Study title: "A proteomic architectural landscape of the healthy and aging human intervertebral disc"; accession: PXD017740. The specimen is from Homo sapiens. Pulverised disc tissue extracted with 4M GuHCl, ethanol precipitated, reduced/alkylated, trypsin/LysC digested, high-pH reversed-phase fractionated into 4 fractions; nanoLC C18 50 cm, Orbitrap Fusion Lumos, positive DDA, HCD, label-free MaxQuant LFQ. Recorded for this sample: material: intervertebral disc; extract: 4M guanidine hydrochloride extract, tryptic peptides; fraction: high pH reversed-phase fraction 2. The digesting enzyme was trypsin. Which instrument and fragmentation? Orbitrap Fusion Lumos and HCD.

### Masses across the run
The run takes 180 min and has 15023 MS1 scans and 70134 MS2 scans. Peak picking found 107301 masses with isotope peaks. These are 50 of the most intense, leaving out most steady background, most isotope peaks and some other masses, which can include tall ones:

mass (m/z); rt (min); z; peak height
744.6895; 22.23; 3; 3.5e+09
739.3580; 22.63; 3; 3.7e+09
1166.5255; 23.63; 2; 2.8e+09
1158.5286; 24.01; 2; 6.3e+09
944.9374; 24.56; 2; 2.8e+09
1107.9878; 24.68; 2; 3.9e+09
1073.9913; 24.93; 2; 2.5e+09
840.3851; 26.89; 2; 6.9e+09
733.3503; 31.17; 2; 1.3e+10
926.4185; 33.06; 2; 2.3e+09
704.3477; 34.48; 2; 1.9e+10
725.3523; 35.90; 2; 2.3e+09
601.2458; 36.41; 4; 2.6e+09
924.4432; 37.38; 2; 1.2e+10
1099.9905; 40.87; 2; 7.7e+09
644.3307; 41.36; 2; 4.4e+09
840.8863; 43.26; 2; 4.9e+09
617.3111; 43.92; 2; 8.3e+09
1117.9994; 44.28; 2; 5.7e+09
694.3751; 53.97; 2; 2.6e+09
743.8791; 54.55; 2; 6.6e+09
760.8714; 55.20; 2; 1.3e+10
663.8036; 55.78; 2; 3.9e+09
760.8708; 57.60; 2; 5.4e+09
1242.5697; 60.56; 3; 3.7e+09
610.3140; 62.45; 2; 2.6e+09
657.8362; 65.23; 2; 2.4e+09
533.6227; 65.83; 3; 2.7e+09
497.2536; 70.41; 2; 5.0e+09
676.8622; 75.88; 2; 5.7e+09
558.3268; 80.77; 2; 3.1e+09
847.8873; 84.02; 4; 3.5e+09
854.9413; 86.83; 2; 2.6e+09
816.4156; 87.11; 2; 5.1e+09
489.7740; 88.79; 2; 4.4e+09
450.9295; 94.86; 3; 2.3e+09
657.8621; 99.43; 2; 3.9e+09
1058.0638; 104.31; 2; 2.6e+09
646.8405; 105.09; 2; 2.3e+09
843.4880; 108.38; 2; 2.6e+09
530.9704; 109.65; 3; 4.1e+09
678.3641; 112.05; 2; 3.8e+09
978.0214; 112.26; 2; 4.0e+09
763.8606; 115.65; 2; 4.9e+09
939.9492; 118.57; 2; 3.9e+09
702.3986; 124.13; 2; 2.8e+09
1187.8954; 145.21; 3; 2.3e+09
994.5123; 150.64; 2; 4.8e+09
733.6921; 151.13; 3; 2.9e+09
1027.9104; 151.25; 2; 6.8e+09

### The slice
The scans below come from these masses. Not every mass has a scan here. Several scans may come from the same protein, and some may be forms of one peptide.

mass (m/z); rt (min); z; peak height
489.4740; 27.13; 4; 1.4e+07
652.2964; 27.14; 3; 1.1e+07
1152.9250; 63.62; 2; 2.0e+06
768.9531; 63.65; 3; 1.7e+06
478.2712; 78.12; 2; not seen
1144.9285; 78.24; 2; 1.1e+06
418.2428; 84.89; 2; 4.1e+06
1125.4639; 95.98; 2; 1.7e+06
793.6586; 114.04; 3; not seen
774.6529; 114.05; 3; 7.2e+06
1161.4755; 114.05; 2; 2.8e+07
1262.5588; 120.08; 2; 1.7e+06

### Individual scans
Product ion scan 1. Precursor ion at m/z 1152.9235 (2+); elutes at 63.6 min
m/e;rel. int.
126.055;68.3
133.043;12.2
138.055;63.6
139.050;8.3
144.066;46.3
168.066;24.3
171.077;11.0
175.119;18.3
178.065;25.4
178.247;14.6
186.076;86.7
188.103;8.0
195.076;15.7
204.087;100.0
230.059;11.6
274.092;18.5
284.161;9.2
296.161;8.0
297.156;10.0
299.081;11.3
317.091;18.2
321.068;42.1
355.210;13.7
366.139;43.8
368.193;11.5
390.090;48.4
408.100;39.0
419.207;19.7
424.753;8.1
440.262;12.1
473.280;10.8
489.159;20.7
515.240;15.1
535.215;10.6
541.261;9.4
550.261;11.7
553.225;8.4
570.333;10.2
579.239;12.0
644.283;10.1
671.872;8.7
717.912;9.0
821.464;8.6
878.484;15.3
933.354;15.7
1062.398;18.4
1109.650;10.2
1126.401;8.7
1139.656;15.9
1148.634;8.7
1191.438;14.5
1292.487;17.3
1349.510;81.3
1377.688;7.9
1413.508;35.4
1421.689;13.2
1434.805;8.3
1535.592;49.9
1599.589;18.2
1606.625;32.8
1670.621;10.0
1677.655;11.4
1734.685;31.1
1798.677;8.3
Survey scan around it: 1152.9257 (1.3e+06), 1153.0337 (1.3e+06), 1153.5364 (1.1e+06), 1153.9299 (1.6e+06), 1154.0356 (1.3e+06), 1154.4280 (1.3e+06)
Labelled peaks:
y1: 175.119
y3: 419.207
y4: 579.239
y8: 1126.401
y11: 1413.508
y12: 1599.589
y13: 1670.621
y15: 1798.677
b2: 321.068
b3: 408.100
y3-CH4SO: 355.210
y4-CH4SO: 515.240
y5-CH4SO: 644.283
y7-CH4SO: 933.354
y8-CH4SO: 1062.398
y9-CH4SO: 1191.438
y10-CH4SO: 1292.487
y11-CH4SO: 1349.510
y12-CH4SO: 1535.592
y13-CH4SO: 1606.625
y14-CH4SO: 1677.655
y15-CH4SO: 1734.685
b3-H2O: 390.090
b4-H2O: 489.159
a1: 133.043
Proposed peptide: C[+57.0215]C[+57.0215]SVGAAWGTEEC[+57.0215]EEC[+57.0215]PM[+15.9949]R
Est. probability: 80%
Close rivals: C[+57.0215]C[+57.0215]SVGAAWGTEEC[+57.0215]EEC[+57.0215]P[+15.9949]MR, 20%
From: Fibrillin-1 (FBN1, P35555)

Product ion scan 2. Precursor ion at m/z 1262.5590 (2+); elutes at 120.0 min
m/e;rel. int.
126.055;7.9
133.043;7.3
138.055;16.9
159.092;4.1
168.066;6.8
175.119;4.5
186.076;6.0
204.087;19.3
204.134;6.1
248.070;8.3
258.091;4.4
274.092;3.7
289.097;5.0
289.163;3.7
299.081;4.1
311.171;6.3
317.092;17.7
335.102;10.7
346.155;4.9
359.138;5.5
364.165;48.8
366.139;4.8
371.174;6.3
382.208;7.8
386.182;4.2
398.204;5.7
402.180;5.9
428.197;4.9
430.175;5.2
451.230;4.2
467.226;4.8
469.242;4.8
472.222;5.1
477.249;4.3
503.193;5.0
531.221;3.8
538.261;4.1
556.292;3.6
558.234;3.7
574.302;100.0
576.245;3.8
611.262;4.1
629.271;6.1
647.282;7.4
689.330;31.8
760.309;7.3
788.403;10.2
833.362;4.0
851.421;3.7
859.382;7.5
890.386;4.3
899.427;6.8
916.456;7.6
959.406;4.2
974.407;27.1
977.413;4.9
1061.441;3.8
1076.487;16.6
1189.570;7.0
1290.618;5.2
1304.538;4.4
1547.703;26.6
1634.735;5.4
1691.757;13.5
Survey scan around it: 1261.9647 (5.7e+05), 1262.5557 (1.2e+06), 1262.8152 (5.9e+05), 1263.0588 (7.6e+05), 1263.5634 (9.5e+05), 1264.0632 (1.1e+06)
Labelled peaks:
y2: 204.134
y3: 364.165
y4: 477.249
y5: 574.302
y6: 689.330
y7: 788.403
y8: 916.456
y9: 1076.487
y10: 1189.570
y11: 1290.618
y13: 1547.703
y14: 1634.735
y15: 1691.757
b2: 248.070
b3: 335.102
b6: 576.245
b7: 647.282
b8: 833.362
b9: 890.386
b10: 977.413
y3-H2O: 346.155
y8-NH3: 899.427
b3-H2O: 317.092
b4-H2O: 430.175
b6-H2O: 558.234
b7-H2O: 629.271
b10-H2O: 959.406
a1: 133.043
PC[+57.0215] internal: 258.091
C[+57.0215]Q internal: 289.097
PC[+57.0215]T internal: 359.138
PIC[+57.0215] internal: 371.174
GAAW internal: 386.182
LC[+57.0215]Q internal: 402.180
WGSP internal: 428.197
PC[+57.0215]TL internal: 472.222
C[+57.0215]QVD internal: 503.193
PC[+57.0215]TLC[+57.0215]Q internal: 760.309
W immonium: 159.092
Proposed peptide: C[+57.0215]SSLGAAWGSPC[+57.0215]TLC[+57.0215]QVDPIC[+57.0215]GK
Est. probability: 99%
From: Fibrillin-1 (FBN1, P35555)

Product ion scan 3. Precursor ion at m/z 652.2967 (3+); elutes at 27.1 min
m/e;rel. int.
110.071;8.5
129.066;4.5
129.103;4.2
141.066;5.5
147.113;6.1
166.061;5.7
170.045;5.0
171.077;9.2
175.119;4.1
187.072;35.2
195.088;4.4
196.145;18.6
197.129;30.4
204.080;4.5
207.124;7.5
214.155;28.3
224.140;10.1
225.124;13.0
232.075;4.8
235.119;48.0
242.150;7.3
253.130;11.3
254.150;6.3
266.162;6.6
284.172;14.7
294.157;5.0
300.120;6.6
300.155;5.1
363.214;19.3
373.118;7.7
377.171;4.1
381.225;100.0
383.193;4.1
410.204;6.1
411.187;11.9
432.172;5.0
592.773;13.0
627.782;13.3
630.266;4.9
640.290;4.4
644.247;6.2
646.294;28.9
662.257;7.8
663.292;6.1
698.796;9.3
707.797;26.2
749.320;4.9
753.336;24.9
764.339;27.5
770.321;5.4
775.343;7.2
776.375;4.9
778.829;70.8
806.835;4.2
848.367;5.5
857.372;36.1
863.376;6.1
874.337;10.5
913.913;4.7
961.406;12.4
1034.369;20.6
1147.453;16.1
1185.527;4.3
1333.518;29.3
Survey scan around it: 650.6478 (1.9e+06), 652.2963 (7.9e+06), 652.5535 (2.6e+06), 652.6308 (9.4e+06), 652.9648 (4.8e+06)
Labelled peaks:
y1: 147.113
y2: 284.172
y3: 381.225
y6: 753.336
y6²⁺: 377.171
y10²⁺: 627.782
y11²⁺: 707.797
y12²⁺: 764.339
y14²⁺: 857.372
y15²⁺: 913.913
b2: 242.150
y1-H2O: 129.103
y2-H2O: 266.162
y3-H2O: 363.214
y11-H2O²⁺: 698.796
y14-H2O²⁺: 848.367
b2-H2O: 224.140
b2-NH3: 225.124
b4-H2O: 410.204
b4-NH3: 411.187
b10-NH3: 1185.527
b10-H2O²⁺: 592.773
b13-H2O²⁺: 778.829
a2: 214.155
p-H2O³⁺: 646.294
GE internal: 187.072
PH-CO internal: 207.124
PH internal: 235.119
LGE internal: 300.155
DPC[+57.0215] internal: 373.118
H immonium: 110.071
Proposed peptide: QLGELC[+57.0215]TERDPC[+57.0215]DPHK
Est. probability: 99%
From: CCN family member 2 (CCN2, P29279)

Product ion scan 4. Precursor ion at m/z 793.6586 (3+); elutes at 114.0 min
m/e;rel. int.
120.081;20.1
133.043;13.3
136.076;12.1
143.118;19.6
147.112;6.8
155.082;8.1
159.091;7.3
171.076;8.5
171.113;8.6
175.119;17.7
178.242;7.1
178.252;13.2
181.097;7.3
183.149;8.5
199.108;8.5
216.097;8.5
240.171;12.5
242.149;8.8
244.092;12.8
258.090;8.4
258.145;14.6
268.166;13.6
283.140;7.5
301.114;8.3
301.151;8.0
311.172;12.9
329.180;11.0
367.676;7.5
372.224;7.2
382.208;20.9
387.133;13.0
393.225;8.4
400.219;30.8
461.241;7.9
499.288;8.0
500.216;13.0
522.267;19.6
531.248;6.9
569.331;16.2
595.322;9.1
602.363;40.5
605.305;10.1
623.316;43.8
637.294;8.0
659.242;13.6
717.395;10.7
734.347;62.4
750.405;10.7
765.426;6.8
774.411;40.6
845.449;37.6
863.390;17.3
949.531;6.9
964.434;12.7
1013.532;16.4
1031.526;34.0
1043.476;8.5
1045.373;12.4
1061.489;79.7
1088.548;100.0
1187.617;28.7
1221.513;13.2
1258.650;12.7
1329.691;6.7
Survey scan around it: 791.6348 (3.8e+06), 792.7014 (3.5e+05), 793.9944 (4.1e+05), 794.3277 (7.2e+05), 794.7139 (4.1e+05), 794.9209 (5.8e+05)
Labelled peaks:
y1: 175.119
y3: 393.225
y4: 522.267
y5: 637.294
y6: 734.347
y6²⁺: 367.676
y7: 863.390
y8: 964.434
y9: 1061.489
y9²⁺: 531.248
y10: 1221.513
b2: 244.092
b3: 301.114
b6: 659.242
b9: 1045.373
y9-H2O: 1043.476
a2: 216.097
PC[+57.0215]E internal: 387.133
PC[+57.0215]EL internal: 500.216
F immonium: 120.081
C(cam) immonium: 133.043
W immonium: 159.091
Proposed peptide: [+57.0215]-GEGWGDPC[+57.0215]ELC[+57.0215]PTEPDEAFR
Est. probability: 70%
From: Fibrillin-1 (FBN1, P35555), if the peptide is right

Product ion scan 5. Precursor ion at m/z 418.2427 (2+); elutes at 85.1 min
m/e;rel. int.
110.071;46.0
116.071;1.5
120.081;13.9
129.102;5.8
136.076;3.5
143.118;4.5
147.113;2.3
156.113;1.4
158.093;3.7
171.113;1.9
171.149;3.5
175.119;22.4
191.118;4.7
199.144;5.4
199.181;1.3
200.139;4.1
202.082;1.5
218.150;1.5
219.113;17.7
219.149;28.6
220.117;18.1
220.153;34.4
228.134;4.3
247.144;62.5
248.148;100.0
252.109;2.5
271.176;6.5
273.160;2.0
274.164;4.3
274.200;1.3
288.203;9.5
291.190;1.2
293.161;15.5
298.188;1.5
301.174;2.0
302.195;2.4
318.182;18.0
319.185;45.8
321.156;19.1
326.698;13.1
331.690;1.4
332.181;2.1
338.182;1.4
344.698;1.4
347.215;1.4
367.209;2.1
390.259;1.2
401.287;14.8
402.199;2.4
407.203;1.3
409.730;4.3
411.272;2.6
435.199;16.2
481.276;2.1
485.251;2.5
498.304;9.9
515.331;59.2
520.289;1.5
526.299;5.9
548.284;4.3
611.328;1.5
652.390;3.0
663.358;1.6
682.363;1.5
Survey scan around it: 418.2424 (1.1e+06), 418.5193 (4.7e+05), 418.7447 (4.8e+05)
Labelled peaks: -
Proposed peptide: unidentified

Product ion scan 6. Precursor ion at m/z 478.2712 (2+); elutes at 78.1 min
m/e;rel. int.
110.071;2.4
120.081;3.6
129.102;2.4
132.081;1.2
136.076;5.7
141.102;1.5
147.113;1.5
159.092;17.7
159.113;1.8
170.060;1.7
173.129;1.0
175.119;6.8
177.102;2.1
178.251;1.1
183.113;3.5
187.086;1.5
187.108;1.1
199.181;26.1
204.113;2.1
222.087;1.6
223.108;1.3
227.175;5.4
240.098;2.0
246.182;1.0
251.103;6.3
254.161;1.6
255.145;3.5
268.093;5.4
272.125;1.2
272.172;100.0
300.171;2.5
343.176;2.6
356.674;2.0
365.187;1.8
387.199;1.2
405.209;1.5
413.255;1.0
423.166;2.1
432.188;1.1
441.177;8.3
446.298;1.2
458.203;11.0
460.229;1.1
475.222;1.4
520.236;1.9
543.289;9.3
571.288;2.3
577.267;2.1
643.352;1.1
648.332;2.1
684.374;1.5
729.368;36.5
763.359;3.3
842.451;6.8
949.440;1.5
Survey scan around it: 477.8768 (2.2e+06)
Labelled peaks:
y1: 175.119
y2: 272.172
y7: 842.451
b2: 300.171
b3: 387.199
b5: 571.288
b6: 684.374
y2-H2O: 254.161
y2-NH3: 255.145
a5: 543.289
SSP internal: 272.125
WSSP internal: 458.203
W immonium: 159.092
Proposed peptide: LWSSPLPR
Est. probability: 98%
From: CUB and sushi domain-containing protein 2 (CSMD2, Q7Z408)

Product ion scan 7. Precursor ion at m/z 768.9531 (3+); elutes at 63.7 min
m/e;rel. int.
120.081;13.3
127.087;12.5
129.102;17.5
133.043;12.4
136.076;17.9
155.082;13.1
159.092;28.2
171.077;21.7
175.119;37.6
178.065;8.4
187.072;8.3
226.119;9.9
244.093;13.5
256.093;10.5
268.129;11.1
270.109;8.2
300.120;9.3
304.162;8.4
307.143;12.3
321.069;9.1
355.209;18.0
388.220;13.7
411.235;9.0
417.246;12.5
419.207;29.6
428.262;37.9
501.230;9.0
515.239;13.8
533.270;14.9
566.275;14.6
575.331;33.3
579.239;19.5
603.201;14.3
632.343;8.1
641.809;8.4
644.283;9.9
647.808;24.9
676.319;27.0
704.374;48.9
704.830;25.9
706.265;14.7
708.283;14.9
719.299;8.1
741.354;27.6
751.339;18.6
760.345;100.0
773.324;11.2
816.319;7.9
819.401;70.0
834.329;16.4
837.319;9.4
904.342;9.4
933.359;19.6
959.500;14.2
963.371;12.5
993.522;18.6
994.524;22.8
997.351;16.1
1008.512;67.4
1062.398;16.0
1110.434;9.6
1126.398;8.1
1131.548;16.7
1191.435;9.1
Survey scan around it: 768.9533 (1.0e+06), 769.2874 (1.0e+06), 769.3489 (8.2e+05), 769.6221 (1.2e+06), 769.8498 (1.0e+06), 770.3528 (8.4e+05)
Labelled peaks:
y1: 175.119
y3: 419.207
y4: 579.239
y5: 708.283
y6: 837.319
y7: 997.351
y8: 1126.398
b2: 321.069
b7: 706.265
y3-CH4SO: 355.209
y4-CH4SO: 515.239
y5-CH4SO: 644.283
y6-CH4SO: 773.324
y7-CH4SO: 933.359
y8-CH4SO: 1062.398
y9-CH4SO: 1191.435
a1: 133.043
W immonium: 159.092
Proposed peptide: C[+57.0215]C[+57.0215]SVGAAWGTEEC[+57.0215]EEC[+57.0215]PM[+15.9949]R
Est. probability: 70%
Close rivals: C[+57.0215]C[+57.0215]SVGAAWGTEEC[+57.0215]EEC[+57.0215]P[+15.9949]MR, 25%
From: Fibrillin-1 (FBN1, P35555)

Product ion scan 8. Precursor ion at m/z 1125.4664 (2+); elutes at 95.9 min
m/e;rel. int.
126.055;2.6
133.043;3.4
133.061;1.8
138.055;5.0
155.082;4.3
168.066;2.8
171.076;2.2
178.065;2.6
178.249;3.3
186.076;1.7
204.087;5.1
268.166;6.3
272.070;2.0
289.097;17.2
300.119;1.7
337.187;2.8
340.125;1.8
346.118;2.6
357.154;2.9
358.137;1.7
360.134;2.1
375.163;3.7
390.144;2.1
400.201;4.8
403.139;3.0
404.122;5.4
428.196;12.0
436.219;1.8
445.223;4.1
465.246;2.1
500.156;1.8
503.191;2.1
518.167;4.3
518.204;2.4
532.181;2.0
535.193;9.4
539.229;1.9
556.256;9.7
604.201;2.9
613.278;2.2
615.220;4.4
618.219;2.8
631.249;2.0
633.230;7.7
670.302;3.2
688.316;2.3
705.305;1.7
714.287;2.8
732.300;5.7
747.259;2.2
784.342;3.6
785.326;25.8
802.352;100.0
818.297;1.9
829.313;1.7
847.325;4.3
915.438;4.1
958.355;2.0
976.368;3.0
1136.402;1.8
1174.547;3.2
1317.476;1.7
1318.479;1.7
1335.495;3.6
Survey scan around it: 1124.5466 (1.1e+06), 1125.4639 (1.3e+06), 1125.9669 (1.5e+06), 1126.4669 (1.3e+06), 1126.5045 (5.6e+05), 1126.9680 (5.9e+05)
Labelled peaks:
y1: 133.061
y4: 375.163
y5: 535.193
y7: 705.305
y8: 802.352
y9: 915.438
b4: 390.144
b5: 518.204
b6: 633.230
b7: 732.300
b8: 847.325
b9: 976.368
b10: 1136.402
b12: 1335.495
y4-H2O: 357.154
y4-NH3: 358.137
y5-NH3: 518.167
y6-NH3: 631.249
y8-NH3: 785.326
b6-H2O: 615.220
b7-H2O: 714.287
b8-H2O: 829.313
b9-H2O: 958.355
b12-H2O: 1317.476
b12-NH3: 1318.479
PG internal: 155.082
IPG internal: 268.166
C[+57.0215]Q internal: 289.097
C[+57.0215]QG internal: 346.118
AC[+57.0215]Q internal: 360.134
C[+57.0215]QGG internal: 403.139
C[+57.0215]QD internal: 404.122
PGLC[+57.0215] internal: 428.196
C[+57.0215]QDV internal: 503.191
PGLC[+57.0215]Q internal: 556.256
PGLC[+57.0215]QG internal: 613.278
C(cam) immonium: 133.043
Proposed peptide: TGAC[+57.0215]QDVDEC[+57.0215]QAIPGLC[+57.0215]QGGN
Est. probability: 99%
From: Fibrillin-1 (FBN1, P35555) (or a close relative)

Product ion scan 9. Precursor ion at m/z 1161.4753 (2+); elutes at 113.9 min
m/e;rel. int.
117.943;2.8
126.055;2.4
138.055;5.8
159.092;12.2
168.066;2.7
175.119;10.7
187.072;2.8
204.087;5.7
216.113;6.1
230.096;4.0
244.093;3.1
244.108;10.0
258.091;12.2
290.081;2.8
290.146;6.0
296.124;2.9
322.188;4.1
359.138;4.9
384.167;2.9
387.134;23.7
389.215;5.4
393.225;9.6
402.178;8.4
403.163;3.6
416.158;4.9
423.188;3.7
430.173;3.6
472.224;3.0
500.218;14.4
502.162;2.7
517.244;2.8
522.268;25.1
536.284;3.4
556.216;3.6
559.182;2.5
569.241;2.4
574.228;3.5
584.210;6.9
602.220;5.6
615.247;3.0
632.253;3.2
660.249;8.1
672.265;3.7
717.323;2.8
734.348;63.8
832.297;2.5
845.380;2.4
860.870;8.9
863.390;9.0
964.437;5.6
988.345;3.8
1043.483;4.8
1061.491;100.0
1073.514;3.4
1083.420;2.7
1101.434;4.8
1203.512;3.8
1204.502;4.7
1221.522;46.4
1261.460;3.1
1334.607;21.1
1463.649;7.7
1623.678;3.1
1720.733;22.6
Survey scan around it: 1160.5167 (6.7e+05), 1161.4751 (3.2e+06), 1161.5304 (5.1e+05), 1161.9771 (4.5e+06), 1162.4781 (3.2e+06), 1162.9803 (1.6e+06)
Labelled peaks:
y1: 175.119
y2: 322.188
y3: 393.225
y4: 522.268
y6: 734.348
y7: 863.390
y8: 964.437
y9: 1061.491
y10: 1221.522
y11: 1334.607
y12: 1463.649
y13: 1623.678
y14: 1720.733
y14²⁺: 860.870
b2: 187.072
b3: 244.093
b4: 430.173
b6: 602.220
b9: 988.345
b10: 1101.434
b11: 1261.460
y6-NH3: 717.323
y7-H2O: 845.380
y9-H2O: 1043.483
y10-H2O: 1203.512
y10-NH3: 1204.502
b6-H2O: 584.210
b10-H2O: 1083.420
a4: 402.178
a6: 574.228
GW-CO internal: 216.113
PC[+57.0215]-CO internal: 230.096
GW internal: 244.108
PC[+57.0215] internal: 258.091
C[+57.0215]E internal: 290.081
WGD internal: 359.138
PC[+57.0215]E internal: 387.134
C[+57.0215]EL internal: 403.163
GWGD internal: 416.158
LC[+57.0215]PT internal: 472.224
PC[+57.0215]EL internal: 500.218
DPC[+57.0215]E internal: 502.162
PC[+57.0215]ELC[+57.0215] internal: 660.249
W immonium: 159.092
Proposed peptide: GEGWGDPC[+57.0215]ELC[+57.0215]PTEPDEAFR
Est. probability: 99%
From: Fibrillin-1 (FBN1, P35555)

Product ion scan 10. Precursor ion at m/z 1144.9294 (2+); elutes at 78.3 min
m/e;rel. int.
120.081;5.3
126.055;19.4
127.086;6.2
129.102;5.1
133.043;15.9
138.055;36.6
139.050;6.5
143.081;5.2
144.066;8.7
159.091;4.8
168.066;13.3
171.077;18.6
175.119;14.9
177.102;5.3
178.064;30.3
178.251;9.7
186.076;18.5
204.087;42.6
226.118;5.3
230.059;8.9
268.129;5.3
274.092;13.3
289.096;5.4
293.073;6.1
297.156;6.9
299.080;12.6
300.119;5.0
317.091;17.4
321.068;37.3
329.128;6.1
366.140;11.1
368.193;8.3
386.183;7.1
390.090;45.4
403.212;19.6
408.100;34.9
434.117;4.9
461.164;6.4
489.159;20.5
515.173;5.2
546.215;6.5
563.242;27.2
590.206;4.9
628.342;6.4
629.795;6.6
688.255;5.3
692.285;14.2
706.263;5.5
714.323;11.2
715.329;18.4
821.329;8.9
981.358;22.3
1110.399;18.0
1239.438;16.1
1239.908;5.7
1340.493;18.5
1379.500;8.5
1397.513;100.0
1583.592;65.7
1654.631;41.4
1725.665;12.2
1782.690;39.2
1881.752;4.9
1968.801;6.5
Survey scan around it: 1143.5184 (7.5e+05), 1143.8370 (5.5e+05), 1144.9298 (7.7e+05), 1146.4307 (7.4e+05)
Labelled peaks:
y1: 175.119
y3: 403.212
y4: 563.242
y5: 692.285
y6: 821.329
y7: 981.358
y8: 1110.399
y9: 1239.438
y10: 1340.493
y11: 1397.513
y12: 1583.592
y13: 1654.631
y14: 1725.665
y15: 1782.690
y16: 1881.752
y17: 1968.801
b2: 321.068
b3: 408.100
b7: 706.263
y3-NH3: 386.183
y4-NH3: 546.215
y11-H2O: 1379.500
b3-H2O: 390.090
b4-H2O: 489.159
b7-H2O: 688.255
a1: 133.043
a2: 293.073
AA internal: 143.081
W immonium: 159.091
Proposed peptide: C[+57.0215]C[+57.0215]SVGAAWGTEEC[+57.0215]EEC[+57.0215]PMR
Est. probability: 99%
From: Fibrillin-1 (FBN1, P35555)

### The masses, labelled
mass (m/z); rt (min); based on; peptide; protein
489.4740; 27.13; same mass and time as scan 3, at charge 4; QLGELC[+57.0215]TERDPC[+57.0215]DPHK; CCN2
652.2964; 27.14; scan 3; QLGELC[+57.0215]TERDPC[+57.0215]DPHK; CCN2
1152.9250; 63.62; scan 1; C[+57.0215]C[+57.0215]SVGAAWGTEEC[+57.0215]EEC[+57.0215]PM[+15.9949]R (site uncertain); FBN1
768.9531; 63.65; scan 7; C[+57.0215]C[+57.0215]SVGAAWGTEEC[+57.0215]EEC[+57.0215]PM[+15.9949]R (site uncertain); FBN1
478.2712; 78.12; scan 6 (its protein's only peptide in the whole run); LWSSPLPR; CSMD2 (rests on one peptide)
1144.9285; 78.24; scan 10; C[+57.0215]C[+57.0215]SVGAAWGTEEC[+57.0215]EEC[+57.0215]PMR; FBN1
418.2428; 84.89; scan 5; unassigned; -
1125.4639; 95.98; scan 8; TGAC[+57.0215]QDVDEC[+57.0215]QAIPGLC[+57.0215]QGGN; FBN1 (or a close relative)
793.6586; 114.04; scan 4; [+57.0215]-GEGWGDPC[+57.0215]ELC[+57.0215]PTEPDEAFR (uncertain); FBN1, if the peptide is right
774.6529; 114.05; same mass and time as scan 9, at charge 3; GEGWGDPC[+57.0215]ELC[+57.0215]PTEPDEAFR; FBN1
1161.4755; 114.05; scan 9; GEGWGDPC[+57.0215]ELC[+57.0215]PTEPDEAFR; FBN1
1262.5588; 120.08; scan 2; C[+57.0215]SSLGAAWGSPC[+57.0215]TLC[+57.0215]QVDPIC[+57.0215]GK; FBN1

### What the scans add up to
- Scans 1, 2, 7, 8, 9 and 10: 4 peptides of Fibrillin-1 (FBN1, P35555). These scans cover residues 241-261, 876-898, 981-999 and 2089-2108 of its 2871 residues. 1 of the peptides could also come from a close relative. Scan 4 may belong here too.